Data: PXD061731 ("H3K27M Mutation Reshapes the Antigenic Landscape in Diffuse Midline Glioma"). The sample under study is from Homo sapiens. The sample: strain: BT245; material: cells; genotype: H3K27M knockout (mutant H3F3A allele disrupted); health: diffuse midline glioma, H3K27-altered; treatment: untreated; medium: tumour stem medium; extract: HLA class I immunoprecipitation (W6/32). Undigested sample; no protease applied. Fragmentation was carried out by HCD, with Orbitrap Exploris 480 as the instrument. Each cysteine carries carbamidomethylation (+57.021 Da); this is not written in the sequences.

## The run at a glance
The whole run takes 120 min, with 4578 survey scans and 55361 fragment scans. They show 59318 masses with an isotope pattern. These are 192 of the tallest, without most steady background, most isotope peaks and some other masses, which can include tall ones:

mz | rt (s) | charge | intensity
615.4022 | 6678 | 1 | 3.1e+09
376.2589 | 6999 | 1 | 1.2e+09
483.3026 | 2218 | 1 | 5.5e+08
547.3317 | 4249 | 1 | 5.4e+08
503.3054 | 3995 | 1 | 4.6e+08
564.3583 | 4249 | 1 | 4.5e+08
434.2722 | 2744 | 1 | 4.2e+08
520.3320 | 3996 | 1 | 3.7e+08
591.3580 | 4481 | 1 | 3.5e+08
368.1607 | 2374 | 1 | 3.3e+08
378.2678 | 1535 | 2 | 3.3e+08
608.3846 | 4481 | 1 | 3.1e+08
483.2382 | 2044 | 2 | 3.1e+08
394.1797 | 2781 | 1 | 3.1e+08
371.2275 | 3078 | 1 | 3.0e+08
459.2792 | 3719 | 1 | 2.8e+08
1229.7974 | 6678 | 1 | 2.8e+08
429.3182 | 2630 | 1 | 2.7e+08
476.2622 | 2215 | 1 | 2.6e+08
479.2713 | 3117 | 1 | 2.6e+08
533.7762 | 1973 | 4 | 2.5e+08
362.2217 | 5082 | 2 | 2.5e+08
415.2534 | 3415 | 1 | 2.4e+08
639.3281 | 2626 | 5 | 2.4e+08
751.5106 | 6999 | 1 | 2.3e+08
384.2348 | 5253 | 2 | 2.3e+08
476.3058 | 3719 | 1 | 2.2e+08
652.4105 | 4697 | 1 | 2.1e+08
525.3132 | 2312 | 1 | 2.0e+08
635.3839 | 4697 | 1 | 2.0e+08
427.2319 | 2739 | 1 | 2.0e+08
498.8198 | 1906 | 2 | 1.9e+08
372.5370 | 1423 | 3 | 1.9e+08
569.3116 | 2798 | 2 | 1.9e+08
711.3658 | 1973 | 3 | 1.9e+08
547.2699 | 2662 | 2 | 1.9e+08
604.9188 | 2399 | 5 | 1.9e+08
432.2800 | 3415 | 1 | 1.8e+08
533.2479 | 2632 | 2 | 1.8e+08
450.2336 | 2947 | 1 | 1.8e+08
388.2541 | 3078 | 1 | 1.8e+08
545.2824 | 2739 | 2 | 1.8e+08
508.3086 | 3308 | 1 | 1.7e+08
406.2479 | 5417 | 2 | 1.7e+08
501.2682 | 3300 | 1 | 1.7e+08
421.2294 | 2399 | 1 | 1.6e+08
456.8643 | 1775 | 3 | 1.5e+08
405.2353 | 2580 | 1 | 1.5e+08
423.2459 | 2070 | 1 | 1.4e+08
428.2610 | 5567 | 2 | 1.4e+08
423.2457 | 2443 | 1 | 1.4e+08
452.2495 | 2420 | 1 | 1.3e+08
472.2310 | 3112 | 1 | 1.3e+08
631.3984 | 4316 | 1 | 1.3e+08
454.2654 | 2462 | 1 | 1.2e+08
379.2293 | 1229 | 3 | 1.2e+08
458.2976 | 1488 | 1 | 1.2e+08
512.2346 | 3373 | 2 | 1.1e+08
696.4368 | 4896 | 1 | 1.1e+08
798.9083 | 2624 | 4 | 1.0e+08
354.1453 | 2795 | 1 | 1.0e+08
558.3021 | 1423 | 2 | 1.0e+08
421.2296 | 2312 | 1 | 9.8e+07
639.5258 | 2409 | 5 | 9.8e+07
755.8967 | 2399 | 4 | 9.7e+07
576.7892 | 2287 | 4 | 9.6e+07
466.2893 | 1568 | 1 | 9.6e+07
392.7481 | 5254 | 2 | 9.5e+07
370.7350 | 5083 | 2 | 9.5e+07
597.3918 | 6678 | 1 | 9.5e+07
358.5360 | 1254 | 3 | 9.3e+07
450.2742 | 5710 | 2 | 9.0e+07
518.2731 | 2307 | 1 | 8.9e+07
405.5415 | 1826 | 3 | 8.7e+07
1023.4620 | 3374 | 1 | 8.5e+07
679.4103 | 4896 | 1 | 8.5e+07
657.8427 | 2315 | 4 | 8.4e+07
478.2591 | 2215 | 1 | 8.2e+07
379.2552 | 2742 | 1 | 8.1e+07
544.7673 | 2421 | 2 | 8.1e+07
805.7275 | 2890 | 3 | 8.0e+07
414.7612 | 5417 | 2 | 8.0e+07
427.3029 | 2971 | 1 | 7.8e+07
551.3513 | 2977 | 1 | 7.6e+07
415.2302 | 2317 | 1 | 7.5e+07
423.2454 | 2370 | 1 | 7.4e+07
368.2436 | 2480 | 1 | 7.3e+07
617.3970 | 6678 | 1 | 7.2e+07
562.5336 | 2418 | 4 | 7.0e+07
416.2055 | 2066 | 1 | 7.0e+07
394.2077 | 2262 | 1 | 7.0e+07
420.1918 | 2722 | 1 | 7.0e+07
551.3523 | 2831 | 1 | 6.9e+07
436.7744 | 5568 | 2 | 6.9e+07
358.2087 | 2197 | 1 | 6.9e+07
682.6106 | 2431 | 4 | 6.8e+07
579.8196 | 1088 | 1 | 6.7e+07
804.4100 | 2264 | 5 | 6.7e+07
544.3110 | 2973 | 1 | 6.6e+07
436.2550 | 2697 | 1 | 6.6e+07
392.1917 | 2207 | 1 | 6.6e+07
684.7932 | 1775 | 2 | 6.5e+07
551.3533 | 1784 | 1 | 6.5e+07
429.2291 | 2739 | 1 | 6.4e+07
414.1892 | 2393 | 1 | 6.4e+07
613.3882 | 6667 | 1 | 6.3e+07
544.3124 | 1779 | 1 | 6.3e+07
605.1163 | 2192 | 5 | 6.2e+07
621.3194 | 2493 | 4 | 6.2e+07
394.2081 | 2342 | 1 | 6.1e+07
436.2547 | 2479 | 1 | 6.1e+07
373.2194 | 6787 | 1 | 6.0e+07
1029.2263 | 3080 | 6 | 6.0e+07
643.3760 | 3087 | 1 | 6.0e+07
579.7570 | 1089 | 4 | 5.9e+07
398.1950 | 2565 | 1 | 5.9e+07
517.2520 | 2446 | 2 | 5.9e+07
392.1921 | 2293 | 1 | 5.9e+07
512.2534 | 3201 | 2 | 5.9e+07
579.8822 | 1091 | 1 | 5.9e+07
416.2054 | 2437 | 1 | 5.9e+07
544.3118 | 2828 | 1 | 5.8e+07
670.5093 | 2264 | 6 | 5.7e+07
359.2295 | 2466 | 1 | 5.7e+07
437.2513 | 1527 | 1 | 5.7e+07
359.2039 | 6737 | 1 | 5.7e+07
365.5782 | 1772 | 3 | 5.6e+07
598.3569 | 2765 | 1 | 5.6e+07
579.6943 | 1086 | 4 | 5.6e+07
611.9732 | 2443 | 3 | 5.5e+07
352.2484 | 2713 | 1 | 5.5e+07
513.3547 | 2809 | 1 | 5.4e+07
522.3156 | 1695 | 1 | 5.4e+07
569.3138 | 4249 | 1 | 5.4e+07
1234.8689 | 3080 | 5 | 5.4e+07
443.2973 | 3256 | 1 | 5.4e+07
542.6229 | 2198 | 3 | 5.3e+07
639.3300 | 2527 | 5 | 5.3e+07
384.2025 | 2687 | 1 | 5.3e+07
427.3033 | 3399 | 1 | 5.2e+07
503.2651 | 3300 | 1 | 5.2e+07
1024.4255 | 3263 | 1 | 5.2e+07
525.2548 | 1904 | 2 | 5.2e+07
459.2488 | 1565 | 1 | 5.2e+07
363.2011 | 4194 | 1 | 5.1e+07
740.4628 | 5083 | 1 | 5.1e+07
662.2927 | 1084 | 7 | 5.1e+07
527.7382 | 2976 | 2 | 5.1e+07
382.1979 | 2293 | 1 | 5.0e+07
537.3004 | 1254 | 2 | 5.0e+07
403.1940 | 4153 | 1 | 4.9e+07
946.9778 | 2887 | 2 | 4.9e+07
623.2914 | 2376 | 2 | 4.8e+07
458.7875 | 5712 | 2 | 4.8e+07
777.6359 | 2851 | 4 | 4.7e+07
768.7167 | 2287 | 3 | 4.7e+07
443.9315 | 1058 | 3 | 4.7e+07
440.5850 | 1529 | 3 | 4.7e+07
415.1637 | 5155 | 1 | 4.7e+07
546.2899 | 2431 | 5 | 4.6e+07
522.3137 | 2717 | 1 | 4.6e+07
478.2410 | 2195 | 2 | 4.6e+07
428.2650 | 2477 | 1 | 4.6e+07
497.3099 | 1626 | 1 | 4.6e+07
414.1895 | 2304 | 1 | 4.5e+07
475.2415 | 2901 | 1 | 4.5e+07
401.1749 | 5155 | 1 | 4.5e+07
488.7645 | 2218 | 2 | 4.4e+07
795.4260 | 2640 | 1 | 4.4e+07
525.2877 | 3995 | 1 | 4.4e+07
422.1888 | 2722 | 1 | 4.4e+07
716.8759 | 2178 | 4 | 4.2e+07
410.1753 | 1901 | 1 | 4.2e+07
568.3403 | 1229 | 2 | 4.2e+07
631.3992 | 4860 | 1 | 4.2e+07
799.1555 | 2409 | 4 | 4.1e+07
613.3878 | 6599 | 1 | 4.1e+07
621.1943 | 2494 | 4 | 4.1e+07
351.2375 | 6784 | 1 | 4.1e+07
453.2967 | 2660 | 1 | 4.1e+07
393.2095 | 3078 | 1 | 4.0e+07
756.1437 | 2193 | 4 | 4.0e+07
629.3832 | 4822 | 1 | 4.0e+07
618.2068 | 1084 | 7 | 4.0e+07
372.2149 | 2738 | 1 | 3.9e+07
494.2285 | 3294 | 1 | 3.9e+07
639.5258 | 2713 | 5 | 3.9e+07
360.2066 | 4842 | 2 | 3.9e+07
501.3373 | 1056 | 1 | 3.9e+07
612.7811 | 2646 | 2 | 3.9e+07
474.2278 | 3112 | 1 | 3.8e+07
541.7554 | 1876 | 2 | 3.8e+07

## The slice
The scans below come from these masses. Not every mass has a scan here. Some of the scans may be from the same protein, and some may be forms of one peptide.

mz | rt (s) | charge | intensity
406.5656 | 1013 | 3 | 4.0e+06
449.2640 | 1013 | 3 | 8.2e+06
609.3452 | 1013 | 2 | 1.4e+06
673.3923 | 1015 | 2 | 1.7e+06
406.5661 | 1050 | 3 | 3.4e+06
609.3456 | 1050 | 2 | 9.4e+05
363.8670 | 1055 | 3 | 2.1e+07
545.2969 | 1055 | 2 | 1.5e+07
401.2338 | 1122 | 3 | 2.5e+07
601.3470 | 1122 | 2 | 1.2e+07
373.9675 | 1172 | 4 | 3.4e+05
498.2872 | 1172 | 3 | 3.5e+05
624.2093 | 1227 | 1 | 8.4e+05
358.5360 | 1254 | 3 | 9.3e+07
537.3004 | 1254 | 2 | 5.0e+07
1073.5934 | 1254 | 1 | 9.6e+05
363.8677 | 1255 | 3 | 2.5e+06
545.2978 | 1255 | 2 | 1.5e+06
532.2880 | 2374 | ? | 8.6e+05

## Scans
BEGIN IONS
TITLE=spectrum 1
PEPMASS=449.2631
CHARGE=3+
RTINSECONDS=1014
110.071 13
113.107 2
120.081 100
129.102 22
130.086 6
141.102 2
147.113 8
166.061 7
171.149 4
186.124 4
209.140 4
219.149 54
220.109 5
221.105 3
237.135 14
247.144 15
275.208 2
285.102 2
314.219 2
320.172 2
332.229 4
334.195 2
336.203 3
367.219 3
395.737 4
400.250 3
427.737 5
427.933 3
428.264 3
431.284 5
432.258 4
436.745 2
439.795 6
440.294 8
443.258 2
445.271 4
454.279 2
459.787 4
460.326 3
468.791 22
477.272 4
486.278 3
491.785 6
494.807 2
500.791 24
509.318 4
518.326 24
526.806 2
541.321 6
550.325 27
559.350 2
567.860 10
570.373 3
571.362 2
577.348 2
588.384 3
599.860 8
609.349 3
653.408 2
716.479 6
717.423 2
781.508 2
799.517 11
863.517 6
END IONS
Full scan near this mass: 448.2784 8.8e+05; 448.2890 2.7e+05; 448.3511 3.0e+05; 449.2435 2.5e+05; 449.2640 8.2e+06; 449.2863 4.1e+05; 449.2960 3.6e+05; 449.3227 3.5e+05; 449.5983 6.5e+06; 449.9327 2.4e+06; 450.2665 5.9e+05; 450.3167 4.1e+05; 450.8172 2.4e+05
Ranked matches:
* FVVHM[Oxidation]KQKGKK - 99%
Ions assigned:
- 110.071: imm. H
- 120.081: imm. F
- 129.102: y1-H2O
- 130.086: y1-NH3
- 147.113: y1
- 186.124: int(KG)
- 209.140: int(VH-CO)
- 219.149: a2
- 237.135: int(VH)
- 247.144: b2
- 275.208: y2
- 285.102: int(HM[Oxidation])
- 314.219: y3-H2O
- 332.229: y3
- 334.195: y8+++
- 336.203: int(VVH)
- 367.219: y9+++
- 427.933: parent-CH4SO+++
- 428.264: parent-CH4SO+++ iso1
- 432.258: y7++
- 443.258: parent-H2O+++
- 460.326: y4
- 468.791: y8-CH4SO++
- 500.791: y8++
- 518.326: y9-CH4SO++
- 550.325: y9++
- 567.860: y10-CH4SO++
- 571.362: y5-NH3
- 588.384: y5
- 599.860: y10++
- 716.479: y6
- 799.517: y7-CH4SO
- 863.517: y7

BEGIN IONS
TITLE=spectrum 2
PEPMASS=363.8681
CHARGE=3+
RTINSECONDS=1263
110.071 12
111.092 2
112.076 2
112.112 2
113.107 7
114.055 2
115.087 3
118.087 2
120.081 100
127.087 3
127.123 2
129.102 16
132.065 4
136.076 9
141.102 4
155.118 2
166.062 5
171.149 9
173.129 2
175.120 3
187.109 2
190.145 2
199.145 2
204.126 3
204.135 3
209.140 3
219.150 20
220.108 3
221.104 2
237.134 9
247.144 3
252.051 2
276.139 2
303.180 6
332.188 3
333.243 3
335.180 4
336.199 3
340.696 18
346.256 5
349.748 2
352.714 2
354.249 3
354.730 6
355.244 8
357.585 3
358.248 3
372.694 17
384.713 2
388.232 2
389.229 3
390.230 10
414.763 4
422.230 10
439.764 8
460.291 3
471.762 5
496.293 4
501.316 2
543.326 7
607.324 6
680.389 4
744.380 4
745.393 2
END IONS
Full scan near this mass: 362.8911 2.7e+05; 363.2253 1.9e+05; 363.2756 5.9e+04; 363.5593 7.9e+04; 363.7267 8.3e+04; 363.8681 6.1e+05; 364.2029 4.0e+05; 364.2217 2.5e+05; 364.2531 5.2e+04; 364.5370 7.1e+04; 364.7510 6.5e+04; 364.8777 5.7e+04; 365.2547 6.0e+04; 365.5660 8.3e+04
Against scan 1, the neutral mass is about 256.18 Da lighter. Recurring here: scan 1's b2. Moved by the same mass, divided by the ion's charge: scan 1's y4 to 204.135 (y2 here), y6 to 460.291 (y4 here), y7 to 607.324 (y5 here), y8++ to 372.694 (y6++ here), y9++ to 422.230 (y7++ here).
Ranked matches:
* FVVHM[Oxidation]KQKG - 99%
Ions assigned:
- 110.071: imm. H
- 120.081: imm. F
- 171.149: int(VV-CO)
- 187.109: y2-NH3
- 199.145: int(VV)
- 204.135: y2
- 209.140: int(VH-CO)
- 219.150: a2
- 237.134: int(VH)
- 247.144: b2
- 276.139: int(M[Oxidation]K)
- 332.188: y3
- 340.696: y6-CH4SO++
- 372.694: y6++
- 390.230: y7-CH4SO++
- 422.230: y7++
- 439.764: y8-CH4SO++
- 460.291: y4
- 471.762: y8++
- 543.326: y5-CH4SO
- 607.324: y5
- 744.380: y6

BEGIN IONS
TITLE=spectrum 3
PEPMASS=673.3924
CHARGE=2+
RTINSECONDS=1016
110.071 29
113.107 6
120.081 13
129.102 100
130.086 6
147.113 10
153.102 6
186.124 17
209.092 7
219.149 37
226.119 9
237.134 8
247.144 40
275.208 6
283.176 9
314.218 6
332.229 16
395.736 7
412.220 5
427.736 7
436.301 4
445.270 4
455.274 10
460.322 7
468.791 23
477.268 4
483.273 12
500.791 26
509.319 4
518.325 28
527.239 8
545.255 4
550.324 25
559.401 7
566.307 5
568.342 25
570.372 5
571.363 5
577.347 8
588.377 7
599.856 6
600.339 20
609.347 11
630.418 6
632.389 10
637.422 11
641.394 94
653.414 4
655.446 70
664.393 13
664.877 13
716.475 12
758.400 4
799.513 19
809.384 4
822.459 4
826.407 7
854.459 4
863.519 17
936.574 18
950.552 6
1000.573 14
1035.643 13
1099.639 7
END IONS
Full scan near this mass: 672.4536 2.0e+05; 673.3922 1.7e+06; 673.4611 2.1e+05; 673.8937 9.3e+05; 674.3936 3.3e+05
Same neutral mass as scan 1, at another charge and at about the same time. Shared peaks include that scan's y3, y4, y5, y6, y7, y8++, y9++ and y10++.
Ranked matches:
* FVVHM[Oxidation]KQKGKK - 99%
Ions assigned:
- 110.071: imm. H
- 120.081: imm. F
- 129.102: y1-H2O
- 130.086: y1-NH3
- 147.113: y1
- 219.149: a2
- 247.144: b2
- 275.208: y2
- 314.218: y3-H2O
- 332.229: y3
- 455.274: a4
- 460.322: y4
- 468.791: y8-CH4SO++
- 483.273: b4
- 500.791: y8++
- 518.325: y9-CH4SO++
- 550.324: y9++
- 566.307: b5-CH4SO
- 571.363: y5-NH3
- 588.377: y5
- 599.856: y10++
- 600.339: b10++
- 641.394: parent-CH4SO++
- 664.393: parent-H2O++
- 664.877: parent-NH3++
- 716.475: y6
- 758.400: b6
- 799.513: y7-CH4SO
- 822.459: b7-CH4SO
- 863.519: y7
- 936.574: y8-CH4SO
- 950.552: b8-CH4SO
- 1000.573: y8
- 1035.643: y9-CH4SO
- 1099.639: y9

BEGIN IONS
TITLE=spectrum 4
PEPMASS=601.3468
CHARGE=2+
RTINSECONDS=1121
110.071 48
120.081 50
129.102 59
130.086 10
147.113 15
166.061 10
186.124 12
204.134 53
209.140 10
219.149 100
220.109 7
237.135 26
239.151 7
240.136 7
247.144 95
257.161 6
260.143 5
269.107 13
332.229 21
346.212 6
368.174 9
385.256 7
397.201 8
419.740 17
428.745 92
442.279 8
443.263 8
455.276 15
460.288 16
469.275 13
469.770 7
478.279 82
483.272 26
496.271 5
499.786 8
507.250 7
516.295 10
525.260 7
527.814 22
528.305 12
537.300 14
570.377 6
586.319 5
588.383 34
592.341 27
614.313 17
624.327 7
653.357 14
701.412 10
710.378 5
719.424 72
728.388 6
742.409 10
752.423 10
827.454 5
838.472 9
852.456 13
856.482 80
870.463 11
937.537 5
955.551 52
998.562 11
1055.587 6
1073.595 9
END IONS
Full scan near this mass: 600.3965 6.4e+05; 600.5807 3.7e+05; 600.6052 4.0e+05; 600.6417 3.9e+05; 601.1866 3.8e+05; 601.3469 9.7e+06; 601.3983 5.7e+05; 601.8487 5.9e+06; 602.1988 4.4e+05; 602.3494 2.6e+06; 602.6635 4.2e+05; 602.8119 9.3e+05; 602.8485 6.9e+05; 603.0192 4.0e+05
Relative to scan 2, this peptide measures about 112.10 Da heavier. The peaks in common include that scan's b2. Shifted by that mass, divided by the ion's charge: that scan's y5 to 719.424 (y6 here), y6 to 856.482 (y7 here), y6++ to 428.745 (y7++ here), y7++ to 478.279 (y8++ here), y8++ to 527.814 (y9++ here).
Ranked matches:
* FVVHMKQKGK - 99%
Ions assigned:
- 110.071: imm. H
- 120.081: imm. F
- 129.102: y1-H2O
- 130.086: y1-NH3
- 147.113: y1
- 186.124: y2-H2O
- 204.134: y2
- 209.140: int(VH-CO)
- 219.149: a2
- 237.135: int(VH)
- 247.144: b2
- 257.161: int(KQ)
- 260.143: int(MK)
- 269.107: int(HM)
- 332.229: y3
- 346.212: b3
- 368.174: int(VHM)
- 385.256: int(KQK)
- 397.201: int(HMK)
- 428.745: y7++
- 442.279: y4-H2O
- 443.263: y4-NH3
- 455.276: a4
- 460.288: y4
- 469.770: y8-NH3++
- 478.279: y8++
- 483.272: b4
- 496.271: int(VHMK)
- 499.786: b8++
- 516.295: int(MKQK)
- 525.260: int(HMKQ)
- 527.814: y9++
- 586.319: a5
- 588.383: y5
- 592.341: parent-H2O++
- 614.313: b5
- 719.424: y6
- 742.409: b6
- 852.456: b7-H2O
- 856.482: y7
- 870.463: b7
- 955.551: y8
- 998.562: b8
- 1055.587: b9

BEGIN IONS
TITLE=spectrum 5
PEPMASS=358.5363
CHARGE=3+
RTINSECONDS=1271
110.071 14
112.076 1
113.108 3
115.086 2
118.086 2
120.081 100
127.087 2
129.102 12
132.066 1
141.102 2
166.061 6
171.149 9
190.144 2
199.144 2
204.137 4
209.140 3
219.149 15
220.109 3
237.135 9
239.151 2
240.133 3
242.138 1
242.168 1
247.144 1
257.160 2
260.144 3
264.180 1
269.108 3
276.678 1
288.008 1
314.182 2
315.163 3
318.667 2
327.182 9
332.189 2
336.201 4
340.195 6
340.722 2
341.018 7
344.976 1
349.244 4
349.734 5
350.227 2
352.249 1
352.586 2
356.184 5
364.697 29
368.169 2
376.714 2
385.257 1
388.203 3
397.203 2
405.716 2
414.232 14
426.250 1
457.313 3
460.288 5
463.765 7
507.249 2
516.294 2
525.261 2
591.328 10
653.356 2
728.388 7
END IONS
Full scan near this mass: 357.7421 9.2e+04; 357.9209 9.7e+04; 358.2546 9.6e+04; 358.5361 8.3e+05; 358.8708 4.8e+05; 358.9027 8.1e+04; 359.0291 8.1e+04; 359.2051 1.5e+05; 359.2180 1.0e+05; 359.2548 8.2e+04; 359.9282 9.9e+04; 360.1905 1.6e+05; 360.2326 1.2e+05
Against scan 2, the neutral mass is about 16.00 Da lighter. Shared peaks include scan 2's b2, y2, y3 and y4. Moved by the same mass, divided by the ion's charge: that scan's y5 to 591.328, y6 to 728.388, y6++ to 364.697, y7++ to 414.232, y8++ to 463.765.
Ranked matches:
* FVVHMKQKG - 99%
Ions assigned:
- 110.071: imm. H
- 120.081: imm. F
- 171.149: int(VV-CO)
- 199.144: int(VV)
- 204.137: y2
- 209.140: int(VH-CO)
- 219.149: a2
- 237.135: int(VH)
- 242.138: b4++
- 247.144: b2
- 257.160: int(KQ)
- 260.144: int(MK)
- 269.108: int(HM)
- 314.182: y3-H2O
- 315.163: y3-NH3
- 332.189: y3
- 336.201: int(VVH)
- 356.184: y6-NH3++
- 364.697: y6++
- 385.257: int(KQK)
- 388.203: int(MKQ)
- 397.203: int(HMK)
- 405.716: y7-NH3++
- 414.232: y7++
- 460.288: y4
- 463.765: y8++
- 516.294: int(MKQK)
- 525.261: int(HMKQ)
- 591.328: y5
- 728.388: y6

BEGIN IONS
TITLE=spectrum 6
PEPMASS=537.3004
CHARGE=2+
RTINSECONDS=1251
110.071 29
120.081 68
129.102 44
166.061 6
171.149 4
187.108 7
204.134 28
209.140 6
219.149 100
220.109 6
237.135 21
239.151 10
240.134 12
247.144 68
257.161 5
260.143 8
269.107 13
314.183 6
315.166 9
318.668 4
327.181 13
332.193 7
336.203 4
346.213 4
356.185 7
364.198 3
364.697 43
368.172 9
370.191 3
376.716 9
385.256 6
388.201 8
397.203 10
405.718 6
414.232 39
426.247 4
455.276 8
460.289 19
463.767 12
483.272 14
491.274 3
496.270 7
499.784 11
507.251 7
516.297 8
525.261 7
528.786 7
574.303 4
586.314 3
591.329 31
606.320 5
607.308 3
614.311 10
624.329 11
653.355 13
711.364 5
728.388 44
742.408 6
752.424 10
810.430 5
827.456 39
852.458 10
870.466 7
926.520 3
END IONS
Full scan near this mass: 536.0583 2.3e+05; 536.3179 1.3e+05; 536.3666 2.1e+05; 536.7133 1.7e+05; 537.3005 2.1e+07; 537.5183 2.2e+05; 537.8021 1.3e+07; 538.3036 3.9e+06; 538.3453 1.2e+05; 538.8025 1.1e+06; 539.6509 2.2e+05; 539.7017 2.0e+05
Same neutral mass as scan 5, in a different charge state and at about the same time. The peaks in common include that scan's y2, y3, y4, y5, y6, y6++, y7++ and y8++.
Ranked matches:
* FVVHMKQKG - 99%
Ions assigned:
- 110.071: imm. H
- 120.081: imm. F
- 187.108: y2-NH3
- 204.134: y2
- 209.140: int(VH-CO)
- 219.149: a2
- 237.135: int(VH)
- 247.144: b2
- 257.161: int(KQ)
- 260.143: int(MK)
- 269.107: int(HM)
- 314.183: y3-H2O
- 315.166: y3-NH3
- 332.193: y3
- 336.203: int(VVH)
- 346.213: b3
- 356.185: y6-NH3++
- 364.697: y6++
- 368.172: int(VHM)
- 385.256: int(KQK)
- 388.201: int(MKQ)
- 397.203: int(HMK)
- 405.718: y7-NH3++
- 414.232: y7++
- 455.276: a4
- 460.289: y4
- 463.767: y8++
- 483.272: b4
- 491.274: b8-NH3++
- 496.270: int(VHMK)
- 499.784: b8++
- 516.297: int(MKQK)
- 525.261: int(HMKQ)
- 528.786: parent-NH3++
- 574.303: y5-NH3
- 586.314: a5
- 591.329: y5
- 614.311: b5
- 711.364: y6-NH3
- 728.388: y6
- 742.408: b6
- 810.430: y7-NH3
- 827.456: y7
- 852.458: b7-H2O
- 870.466: b7
- 926.520: y8

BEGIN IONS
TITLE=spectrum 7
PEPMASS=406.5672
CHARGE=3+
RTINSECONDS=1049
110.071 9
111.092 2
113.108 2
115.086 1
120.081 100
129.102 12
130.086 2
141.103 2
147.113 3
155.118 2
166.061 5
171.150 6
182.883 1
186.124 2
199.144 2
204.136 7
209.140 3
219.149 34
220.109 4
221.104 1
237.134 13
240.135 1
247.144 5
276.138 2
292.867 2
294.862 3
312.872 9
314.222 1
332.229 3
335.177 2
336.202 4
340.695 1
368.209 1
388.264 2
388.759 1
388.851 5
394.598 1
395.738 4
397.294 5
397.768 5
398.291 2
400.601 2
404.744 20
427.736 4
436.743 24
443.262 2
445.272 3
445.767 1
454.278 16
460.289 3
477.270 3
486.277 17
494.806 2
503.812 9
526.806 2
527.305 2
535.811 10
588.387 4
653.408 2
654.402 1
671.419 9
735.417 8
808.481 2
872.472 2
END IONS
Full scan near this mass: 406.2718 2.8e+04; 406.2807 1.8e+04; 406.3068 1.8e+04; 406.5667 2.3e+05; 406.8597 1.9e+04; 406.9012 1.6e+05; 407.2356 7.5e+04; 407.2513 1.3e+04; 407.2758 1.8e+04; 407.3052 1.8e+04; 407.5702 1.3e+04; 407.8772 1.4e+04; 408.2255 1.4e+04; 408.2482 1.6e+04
Relative to scan 4, the neutral mass is about 16.00 Da heavier. Shared peaks include scan 4's b2, y1, y2, y3, y4 and y5. Shifted by that mass, divided by the ion's charge: scan 4's y6 to 735.417, y7 to 872.472, y7++ to 436.743, y8++ to 486.277, y9++ to 535.811.
Ranked matches:
* FVVHM[Oxidation]KQKGK - 99%
Ions assigned:
- 110.071: imm. H
- 120.081: imm. F
- 129.102: y1-H2O
- 130.086: y1-NH3
- 147.113: y1
- 171.150: int(VV-CO)
- 186.124: y2-H2O
- 199.144: int(VV)
- 204.136: y2
- 209.140: int(VH-CO)
- 219.149: a2
- 237.134: int(VH)
- 247.144: b2
- 276.138: int(M[Oxidation]K)
- 314.222: y3-H2O
- 332.229: y3
- 336.202: int(VVH)
- 368.209: y6++
- 404.744: y7-CH4SO++
- 436.743: y7++
- 443.262: y4-NH3
- 454.278: y8-CH4SO++
- 460.289: y4
- 486.277: y8++
- 503.812: y9-CH4SO++
- 535.811: y9++
- 588.387: y5
- 671.419: y6-CH4SO
- 735.417: y6
- 808.481: y7-CH4SO
- 872.472: y7

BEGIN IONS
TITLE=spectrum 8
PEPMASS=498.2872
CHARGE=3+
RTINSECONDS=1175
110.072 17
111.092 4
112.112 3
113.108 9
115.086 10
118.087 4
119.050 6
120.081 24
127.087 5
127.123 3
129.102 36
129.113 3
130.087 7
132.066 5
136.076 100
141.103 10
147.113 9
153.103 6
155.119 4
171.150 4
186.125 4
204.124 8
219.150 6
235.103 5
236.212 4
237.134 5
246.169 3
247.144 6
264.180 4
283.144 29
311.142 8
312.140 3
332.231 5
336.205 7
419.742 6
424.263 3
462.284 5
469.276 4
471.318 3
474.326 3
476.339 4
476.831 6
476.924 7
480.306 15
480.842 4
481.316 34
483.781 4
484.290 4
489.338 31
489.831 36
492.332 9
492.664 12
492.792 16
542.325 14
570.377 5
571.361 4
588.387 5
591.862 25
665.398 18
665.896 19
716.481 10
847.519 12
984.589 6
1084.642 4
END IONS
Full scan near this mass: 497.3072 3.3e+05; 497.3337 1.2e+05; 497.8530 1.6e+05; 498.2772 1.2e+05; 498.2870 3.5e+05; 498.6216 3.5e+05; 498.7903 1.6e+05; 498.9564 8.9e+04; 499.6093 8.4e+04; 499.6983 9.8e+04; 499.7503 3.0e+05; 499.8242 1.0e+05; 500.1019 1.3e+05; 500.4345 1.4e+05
Compared with scan 3, this peptide measures about 147.07 Da heavier. The peaks in common include scan 3's y1, y3, y5 and y6.
Ranked matches:
* YFVVHMKQKGKK - 99%
Ions assigned:
- 110.072: imm. H
- 120.081: imm. F
- 129.102: y1-H2O
- 130.087: y1-NH3
- 136.076: imm. Y
- 147.113: y1
- 186.125: int(KG)
- 219.150: int(FV-CO)
- 237.134: int(VH)
- 247.144: int(FV)
- 283.144: a2
- 311.142: b2
- 332.231: y3
- 336.205: int(VVH)
- 424.263: y7++
- 492.792: y8++
- 542.325: y9++
- 571.361: y5-NH3
- 588.387: y5
- 591.862: y10++
- 665.398: y11++
- 665.896: y11++ iso1
- 716.481: y6
- 847.519: y7
- 984.589: y8

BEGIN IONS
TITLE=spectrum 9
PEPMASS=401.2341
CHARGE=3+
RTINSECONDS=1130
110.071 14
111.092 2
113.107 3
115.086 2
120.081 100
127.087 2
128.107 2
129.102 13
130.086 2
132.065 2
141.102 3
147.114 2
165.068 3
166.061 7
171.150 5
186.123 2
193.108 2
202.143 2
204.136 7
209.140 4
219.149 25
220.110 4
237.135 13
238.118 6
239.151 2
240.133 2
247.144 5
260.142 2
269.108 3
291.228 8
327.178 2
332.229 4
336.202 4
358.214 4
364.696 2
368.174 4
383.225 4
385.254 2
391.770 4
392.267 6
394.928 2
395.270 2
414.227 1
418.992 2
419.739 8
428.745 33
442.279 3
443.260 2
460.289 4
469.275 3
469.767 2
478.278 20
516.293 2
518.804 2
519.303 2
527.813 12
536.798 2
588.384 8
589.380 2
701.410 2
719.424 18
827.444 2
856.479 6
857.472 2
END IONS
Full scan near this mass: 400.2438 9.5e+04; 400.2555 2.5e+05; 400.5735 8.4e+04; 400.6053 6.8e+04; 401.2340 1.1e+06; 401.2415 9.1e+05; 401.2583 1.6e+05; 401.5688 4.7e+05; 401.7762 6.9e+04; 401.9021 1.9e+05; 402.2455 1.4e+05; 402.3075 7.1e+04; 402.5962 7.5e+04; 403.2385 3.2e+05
Same neutral mass as scan 4, in a different charge state and at about the same time. Recurring here: scan 4's y3, y4, y5, y6, y7, y7++, y8++ and y9++.
Ranked matches:
* FVVHMKQKGK - 99%
Ions assigned:
- 110.071: imm. H
- 120.081: imm. F
- 129.102: y1-H2O
- 130.086: y1-NH3
- 147.114: y1
- 186.123: y2-H2O
- 204.136: y2
- 209.140: int(VH-CO)
- 219.149: a2
- 237.135: int(VH)
- 247.144: b2
- 260.142: int(MK)
- 269.108: int(HM)
- 332.229: y3
- 336.202: int(VVH)
- 368.174: int(VHM)
- 385.254: int(KQK)
- 428.745: y7++
- 442.279: y4-H2O
- 443.260: y4-NH3
- 460.289: y4
- 469.767: y8-NH3++
- 478.278: y8++
- 516.293: int(MKQK)
- 519.303: y9-NH3++
- 527.813: y9++
- 588.384: y5
- 719.424: y6
- 856.479: y7

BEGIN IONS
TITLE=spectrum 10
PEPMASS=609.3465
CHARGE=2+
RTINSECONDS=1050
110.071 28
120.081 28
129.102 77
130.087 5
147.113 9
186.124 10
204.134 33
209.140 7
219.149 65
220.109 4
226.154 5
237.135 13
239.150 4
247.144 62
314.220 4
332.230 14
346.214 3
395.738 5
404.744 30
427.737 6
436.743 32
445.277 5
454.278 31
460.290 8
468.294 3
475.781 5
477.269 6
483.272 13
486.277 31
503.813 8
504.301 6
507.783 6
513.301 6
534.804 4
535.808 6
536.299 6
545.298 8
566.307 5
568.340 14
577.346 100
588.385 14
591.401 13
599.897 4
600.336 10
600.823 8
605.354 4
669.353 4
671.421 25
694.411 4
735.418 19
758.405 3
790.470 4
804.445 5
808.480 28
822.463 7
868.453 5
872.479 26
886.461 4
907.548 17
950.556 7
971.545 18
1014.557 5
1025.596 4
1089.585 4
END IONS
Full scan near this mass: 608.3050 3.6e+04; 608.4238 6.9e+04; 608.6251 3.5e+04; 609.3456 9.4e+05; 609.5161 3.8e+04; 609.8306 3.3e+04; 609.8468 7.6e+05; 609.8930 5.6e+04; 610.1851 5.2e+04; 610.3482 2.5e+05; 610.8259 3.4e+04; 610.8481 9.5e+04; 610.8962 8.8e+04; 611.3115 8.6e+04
The same neutral mass as scan 7, in a different charge state and at about the same time. Shared peaks include that scan's y3, y4, y5, y6, y7, y7++, y8++ and y9++.
Ranked matches:
* FVVHM[Oxidation]KQKGK - 99%
Ions assigned:
- 110.071: imm. H
- 120.081: imm. F
- 129.102: y1-H2O
- 130.087: y1-NH3
- 147.113: y1
- 186.124: y2-H2O
- 204.134: y2
- 209.140: int(VH-CO)
- 219.149: a2
- 237.135: int(VH)
- 247.144: b2
- 314.220: y3-H2O
- 332.230: y3
- 346.214: b3
- 404.744: y7-CH4SO++
- 436.743: y7++
- 454.278: y8-CH4SO++
- 460.290: y4
- 483.272: b4
- 486.277: y8++
- 503.813: y9-CH4SO++
- 507.783: b8++
- 535.808: y9++
- 566.307: b5-CH4SO
- 577.346: parent-CH4SO++
- 588.385: y5
- 600.336: parent-H2O++
- 671.421: y6-CH4SO
- 735.418: y6
- 758.405: b6
- 808.480: y7-CH4SO
- 822.463: b7-CH4SO
- 868.453: b7-H2O
- 872.479: y7
- 886.461: b7
- 907.548: y8-CH4SO
- 950.556: b8-CH4SO
- 971.545: y8
- 1014.557: b8

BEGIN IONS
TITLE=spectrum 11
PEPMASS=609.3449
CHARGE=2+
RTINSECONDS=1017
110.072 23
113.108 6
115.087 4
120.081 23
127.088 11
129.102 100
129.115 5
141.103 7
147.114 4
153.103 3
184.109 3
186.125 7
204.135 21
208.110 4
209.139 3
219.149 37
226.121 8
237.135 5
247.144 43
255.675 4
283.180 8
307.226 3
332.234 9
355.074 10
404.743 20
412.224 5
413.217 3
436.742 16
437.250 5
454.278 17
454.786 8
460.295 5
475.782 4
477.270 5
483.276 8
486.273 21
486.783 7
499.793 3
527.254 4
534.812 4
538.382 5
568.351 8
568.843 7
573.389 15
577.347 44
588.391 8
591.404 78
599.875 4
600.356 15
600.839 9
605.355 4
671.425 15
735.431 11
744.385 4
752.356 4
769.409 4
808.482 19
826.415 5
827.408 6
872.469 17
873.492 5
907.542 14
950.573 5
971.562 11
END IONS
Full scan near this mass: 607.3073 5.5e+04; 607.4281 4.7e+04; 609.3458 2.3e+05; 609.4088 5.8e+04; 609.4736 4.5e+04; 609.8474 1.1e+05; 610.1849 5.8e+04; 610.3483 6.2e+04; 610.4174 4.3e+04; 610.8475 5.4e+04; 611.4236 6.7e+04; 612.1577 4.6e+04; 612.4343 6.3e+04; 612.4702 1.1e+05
The same precursor as scan 10. Recurring here: scan 10's y3, y4, y5, y6, y7, y7++, y8 and y8++.
Ranked matches:
* FVVHM[Oxidation]KQKGK - 99%
Ions assigned:
- 110.072: imm. H
- 120.081: imm. F
- 129.102: y1-H2O
- 147.114: y1
- 186.125: y2-H2O
- 204.135: y2
- 219.149: a2
- 247.144: b2
- 332.234: y3
- 436.742: y7++
- 454.278: y8-CH4SO++
- 460.295: y4
- 483.276: b4
- 486.273: y8++
- 577.347: parent-CH4SO++
- 588.391: y5
- 600.356: parent-H2O++
- 600.839: parent-NH3++
- 671.425: y6-CH4SO
- 735.431: y6
- 808.482: y7-CH4SO
- 872.469: y7
- 971.562: y8

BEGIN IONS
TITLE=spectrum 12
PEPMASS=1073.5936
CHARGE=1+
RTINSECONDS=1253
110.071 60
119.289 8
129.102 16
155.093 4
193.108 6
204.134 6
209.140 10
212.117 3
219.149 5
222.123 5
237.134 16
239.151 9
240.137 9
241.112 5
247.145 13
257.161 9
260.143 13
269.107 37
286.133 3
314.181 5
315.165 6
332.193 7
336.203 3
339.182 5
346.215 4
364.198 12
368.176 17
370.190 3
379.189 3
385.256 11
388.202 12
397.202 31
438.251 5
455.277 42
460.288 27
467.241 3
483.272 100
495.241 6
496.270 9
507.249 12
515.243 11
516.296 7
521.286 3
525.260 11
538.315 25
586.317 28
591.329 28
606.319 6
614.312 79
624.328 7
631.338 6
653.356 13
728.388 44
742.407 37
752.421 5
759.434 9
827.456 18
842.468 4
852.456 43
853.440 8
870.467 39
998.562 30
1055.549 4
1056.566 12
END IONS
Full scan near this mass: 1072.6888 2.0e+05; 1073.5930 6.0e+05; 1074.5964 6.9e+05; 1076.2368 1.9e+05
The same neutral mass as scan 6, at another charge and at about the same time. Shared peaks include that scan's b6, b7, y2, y3, y4, y5, y6 and y7.
Ranked matches:
* FVVHMKQKG - 99%
Ions assigned:
- 110.071: imm. H
- 204.134: y2
- 209.140: int(VH-CO)
- 219.149: a2
- 237.134: int(VH)
- 241.112: int(HM-CO)
- 247.145: b2
- 257.161: int(KQ)
- 260.143: int(MK)
- 269.107: int(HM)
- 314.181: y3-H2O
- 332.193: y3
- 336.203: int(VVH)
- 346.215: b3
- 368.176: int(VHM)
- 385.256: int(KQK)
- 388.202: int(MKQ)
- 397.202: int(HMK)
- 455.277: a4
- 460.288: y4
- 467.241: int(VVHM)
- 483.272: b4
- 496.270: int(VHMK)
- 516.296: int(MKQK)
- 525.260: int(HMKQ)
- 586.317: a5
- 591.329: y5
- 614.312: b5
- 728.388: y6
- 742.407: b6
- 827.456: y7
- 842.468: a7
- 852.456: b7-H2O
- 853.440: b7-NH3
- 870.467: b7
- 998.562: b8
- 1056.566: parent-NH3

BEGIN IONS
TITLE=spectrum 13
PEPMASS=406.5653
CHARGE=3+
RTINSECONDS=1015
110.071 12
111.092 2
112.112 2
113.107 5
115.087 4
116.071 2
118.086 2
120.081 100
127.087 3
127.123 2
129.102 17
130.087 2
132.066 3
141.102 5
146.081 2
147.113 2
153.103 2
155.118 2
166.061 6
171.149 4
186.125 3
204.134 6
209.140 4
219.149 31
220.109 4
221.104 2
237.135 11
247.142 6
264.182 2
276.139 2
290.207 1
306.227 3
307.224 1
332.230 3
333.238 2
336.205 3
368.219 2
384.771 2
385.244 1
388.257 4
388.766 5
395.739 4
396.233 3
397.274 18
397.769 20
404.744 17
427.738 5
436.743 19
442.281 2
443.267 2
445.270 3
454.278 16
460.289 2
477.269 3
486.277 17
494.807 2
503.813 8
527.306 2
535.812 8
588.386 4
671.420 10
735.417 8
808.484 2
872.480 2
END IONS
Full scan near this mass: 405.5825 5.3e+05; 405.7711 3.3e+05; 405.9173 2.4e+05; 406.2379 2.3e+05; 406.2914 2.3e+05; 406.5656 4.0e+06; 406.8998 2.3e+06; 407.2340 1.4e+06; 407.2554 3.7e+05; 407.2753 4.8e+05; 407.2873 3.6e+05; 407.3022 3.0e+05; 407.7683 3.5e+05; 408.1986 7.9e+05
Same neutral mass as scan 11, in a different charge state and at about the same time. The peaks in common include scan 11's y2, y3, y4, y5, y6, y7, y7++ and y8++.
Ranked matches:
* FVVHM[Oxidation]KQKGK - 99%
Ions assigned:
- 110.071: imm. H
- 120.081: imm. F
- 129.102: y1-H2O
- 130.087: y1-NH3
- 147.113: y1
- 186.125: y2-H2O
- 204.134: y2
- 209.140: int(VH-CO)
- 219.149: a2
- 237.135: int(VH)
- 247.142: b2
- 276.139: int(M[Oxidation]K)
- 332.230: y3
- 336.205: int(VVH)
- 404.744: y7-CH4SO++
- 436.743: y7++
- 442.281: y4-H2O
- 443.267: y4-NH3
- 454.278: y8-CH4SO++
- 460.289: y4
- 486.277: y8++
- 503.813: y9-CH4SO++
- 535.812: y9++
- 588.386: y5
- 671.420: y6-CH4SO
- 735.417: y6
- 808.484: y7-CH4SO
- 872.480: y7

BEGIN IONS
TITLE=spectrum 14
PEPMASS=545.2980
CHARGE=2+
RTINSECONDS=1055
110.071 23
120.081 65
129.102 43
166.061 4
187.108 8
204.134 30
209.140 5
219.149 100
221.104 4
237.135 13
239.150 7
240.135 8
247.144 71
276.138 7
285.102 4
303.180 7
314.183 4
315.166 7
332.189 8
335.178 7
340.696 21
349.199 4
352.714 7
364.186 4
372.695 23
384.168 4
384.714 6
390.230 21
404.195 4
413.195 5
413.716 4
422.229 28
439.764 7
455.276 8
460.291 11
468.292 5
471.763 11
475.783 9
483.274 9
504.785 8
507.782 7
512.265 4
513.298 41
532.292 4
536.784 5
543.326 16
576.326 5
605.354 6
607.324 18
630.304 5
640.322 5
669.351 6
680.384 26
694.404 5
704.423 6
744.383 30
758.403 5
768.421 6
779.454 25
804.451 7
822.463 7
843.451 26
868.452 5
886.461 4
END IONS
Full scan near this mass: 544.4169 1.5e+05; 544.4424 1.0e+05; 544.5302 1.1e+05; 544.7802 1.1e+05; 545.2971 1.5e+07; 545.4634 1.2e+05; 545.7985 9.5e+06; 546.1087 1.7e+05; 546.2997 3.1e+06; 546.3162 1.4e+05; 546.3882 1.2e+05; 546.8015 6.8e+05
The same neutral mass as scan 2, in a different charge state, but 3 min earlier. Shared peaks include scan 2's b2, y2, y4, y5, y6, y6++, y7++ and y8++.
Ranked matches:
* FVVHM[Oxidation]KQKG - 99%
Ions assigned:
- 110.071: imm. H
- 120.081: imm. F
- 187.108: y2-NH3
- 204.134: y2
- 209.140: int(VH-CO)
- 219.149: a2
- 237.135: int(VH)
- 247.144: b2
- 276.138: int(M[Oxidation]K)
- 285.102: int(HM[Oxidation])
- 314.183: y3-H2O
- 315.166: y3-NH3
- 340.696: y6-CH4SO++
- 372.695: y6++
- 384.168: int(VHM[Oxidation])
- 390.230: y7-CH4SO++
- 404.195: int(M[Oxidation]KQ)
- 413.195: int(HM[Oxidation]K)
- 413.716: y7-NH3++
- 422.229: y7++
- 439.764: y8-CH4SO++
- 455.276: a4
- 460.291: y4
- 471.763: y8++
- 483.274: b4
- 507.782: b8++
- 512.265: int(VHM[Oxidation]K)
- 513.298: parent-CH4SO++
- 532.292: int(M[Oxidation]KQK)
- 536.784: parent-NH3++
- 543.326: y5-CH4SO
- 607.324: y5
- 630.304: b5
- 680.384: y6-CH4SO
- 694.404: b6-CH4SO
- 744.383: y6
- 758.403: b6
- 779.454: y7-CH4SO
- 822.463: b7-CH4SO
- 843.451: y7
- 868.452: b7-H2O
- 886.461: b7

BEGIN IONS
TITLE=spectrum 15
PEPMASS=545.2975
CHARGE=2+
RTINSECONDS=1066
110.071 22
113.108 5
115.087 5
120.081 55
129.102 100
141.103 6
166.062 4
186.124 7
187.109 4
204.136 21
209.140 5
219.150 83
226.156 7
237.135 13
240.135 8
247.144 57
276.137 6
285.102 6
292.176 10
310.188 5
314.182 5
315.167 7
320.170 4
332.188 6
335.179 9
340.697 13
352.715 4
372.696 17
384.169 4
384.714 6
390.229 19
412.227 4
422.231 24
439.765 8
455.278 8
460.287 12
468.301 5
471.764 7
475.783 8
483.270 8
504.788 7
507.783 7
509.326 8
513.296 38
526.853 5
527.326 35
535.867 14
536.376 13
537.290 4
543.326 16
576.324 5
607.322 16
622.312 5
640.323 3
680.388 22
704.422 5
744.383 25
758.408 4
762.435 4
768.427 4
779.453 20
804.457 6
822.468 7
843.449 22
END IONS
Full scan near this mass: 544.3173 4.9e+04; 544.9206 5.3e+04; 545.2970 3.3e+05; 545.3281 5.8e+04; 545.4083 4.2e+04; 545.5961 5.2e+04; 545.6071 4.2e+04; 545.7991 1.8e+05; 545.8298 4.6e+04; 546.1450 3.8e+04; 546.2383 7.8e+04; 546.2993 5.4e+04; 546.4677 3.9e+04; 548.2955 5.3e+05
The same precursor as scan 14 and at about the same time. Recurring here: that scan's y2, y4, y5, y6, y6++, y7, y7++ and y8++.
Ranked matches:
* FVVHM[Oxidation]KQKG - 99%
Ions assigned:
- 110.071: imm. H
- 120.081: imm. F
- 186.124: y2-H2O
- 187.109: y2-NH3
- 204.136: y2
- 209.140: int(VH-CO)
- 219.150: a2
- 237.135: int(VH)
- 247.144: b2
- 276.137: int(M[Oxidation]K)
- 285.102: int(HM[Oxidation])
- 314.182: y3-H2O
- 315.167: y3-NH3
- 332.188: y3
- 340.697: y6-CH4SO++
- 372.696: y6++
- 384.169: int(VHM[Oxidation])
- 390.229: y7-CH4SO++
- 422.231: y7++
- 439.765: y8-CH4SO++
- 455.278: a4
- 460.287: y4
- 471.764: y8++
- 483.270: b4
- 507.783: b8++
- 513.296: parent-CH4SO++
- 543.326: y5-CH4SO
- 607.322: y5
- 680.388: y6-CH4SO
- 744.383: y6
- 758.408: b6
- 779.453: y7-CH4SO
- 822.468: b7-CH4SO
- 843.449: y7

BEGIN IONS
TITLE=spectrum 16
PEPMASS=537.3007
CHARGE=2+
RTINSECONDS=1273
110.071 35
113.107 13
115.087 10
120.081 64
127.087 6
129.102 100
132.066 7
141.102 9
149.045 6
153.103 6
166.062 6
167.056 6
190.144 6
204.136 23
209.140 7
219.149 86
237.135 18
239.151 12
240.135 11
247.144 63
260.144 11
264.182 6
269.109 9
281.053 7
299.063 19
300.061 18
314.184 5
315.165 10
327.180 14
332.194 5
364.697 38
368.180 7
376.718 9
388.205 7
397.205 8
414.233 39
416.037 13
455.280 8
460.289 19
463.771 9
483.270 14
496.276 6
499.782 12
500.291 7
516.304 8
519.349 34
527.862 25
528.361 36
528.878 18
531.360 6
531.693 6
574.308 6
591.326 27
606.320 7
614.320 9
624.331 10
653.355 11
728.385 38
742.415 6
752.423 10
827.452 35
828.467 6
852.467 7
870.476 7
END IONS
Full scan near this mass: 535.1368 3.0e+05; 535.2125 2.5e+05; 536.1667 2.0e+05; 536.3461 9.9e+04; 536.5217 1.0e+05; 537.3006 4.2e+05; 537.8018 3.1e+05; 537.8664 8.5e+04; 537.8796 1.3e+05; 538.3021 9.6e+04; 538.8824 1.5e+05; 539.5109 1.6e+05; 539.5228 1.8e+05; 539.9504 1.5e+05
Same neutral mass as scan 5, at another charge and at about the same time. Shared peaks include scan 5's y2, y3, y4, y5, y6, y6++, y7++ and y8++.
Ranked matches:
* FVVHMKQKG - 99%
Ions assigned:
- 110.071: imm. H
- 120.081: imm. F
- 204.136: y2
- 209.140: int(VH-CO)
- 219.149: a2
- 237.135: int(VH)
- 247.144: b2
- 260.144: int(MK)
- 269.109: int(HM)
- 314.184: y3-H2O
- 315.165: y3-NH3
- 332.194: y3
- 364.697: y6++
- 388.205: int(MKQ)
- 397.205: int(HMK)
- 414.233: y7++
- 455.280: a4
- 460.289: y4
- 463.771: y8++
- 483.270: b4
- 499.782: b8++
- 574.308: y5-NH3
- 591.326: y5
- 614.320: b5
- 728.385: y6
- 742.415: b6
- 827.452: y7
- 852.467: b7-H2O
- 870.476: b7

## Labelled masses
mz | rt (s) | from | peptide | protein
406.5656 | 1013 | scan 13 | FVVHM[Oxidation]KQKGK | S100A10
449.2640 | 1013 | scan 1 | FVVHM[Oxidation]KQKGKK | S100A10
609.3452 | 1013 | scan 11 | FVVHM[Oxidation]KQKGK | S100A10
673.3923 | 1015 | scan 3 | FVVHM[Oxidation]KQKGKK | S100A10
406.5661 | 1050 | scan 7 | FVVHM[Oxidation]KQKGK | S100A10
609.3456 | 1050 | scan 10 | FVVHM[Oxidation]KQKGK | S100A10
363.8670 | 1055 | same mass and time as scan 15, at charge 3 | FVVHM[Oxidation]KQKG | S100A10
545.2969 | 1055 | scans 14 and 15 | FVVHM[Oxidation]KQKG | S100A10
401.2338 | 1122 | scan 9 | FVVHMKQKGK | S100A10
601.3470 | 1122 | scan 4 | FVVHMKQKGK | S100A10
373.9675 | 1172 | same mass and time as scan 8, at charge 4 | YFVVHMKQKGKK | S100A10
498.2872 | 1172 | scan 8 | YFVVHMKQKGKK | S100A10
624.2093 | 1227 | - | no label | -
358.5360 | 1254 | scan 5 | FVVHMKQKG | S100A10
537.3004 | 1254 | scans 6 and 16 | FVVHMKQKG | S100A10
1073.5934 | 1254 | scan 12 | FVVHMKQKG | S100A10
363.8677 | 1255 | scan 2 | FVVHM[Oxidation]KQKG | S100A10
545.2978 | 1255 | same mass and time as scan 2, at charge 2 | FVVHM[Oxidation]KQKG | S100A10
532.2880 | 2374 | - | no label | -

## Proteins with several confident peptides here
- Scans 1, 2, 3, 4, 5, 6, 7, 8, 9, 10, 11, 12, 13, 14, 15 and 16: 4 peptides of Protein S100-A10 (S100A10, P60903). These scans cover residues 86-97 of its 97 residues.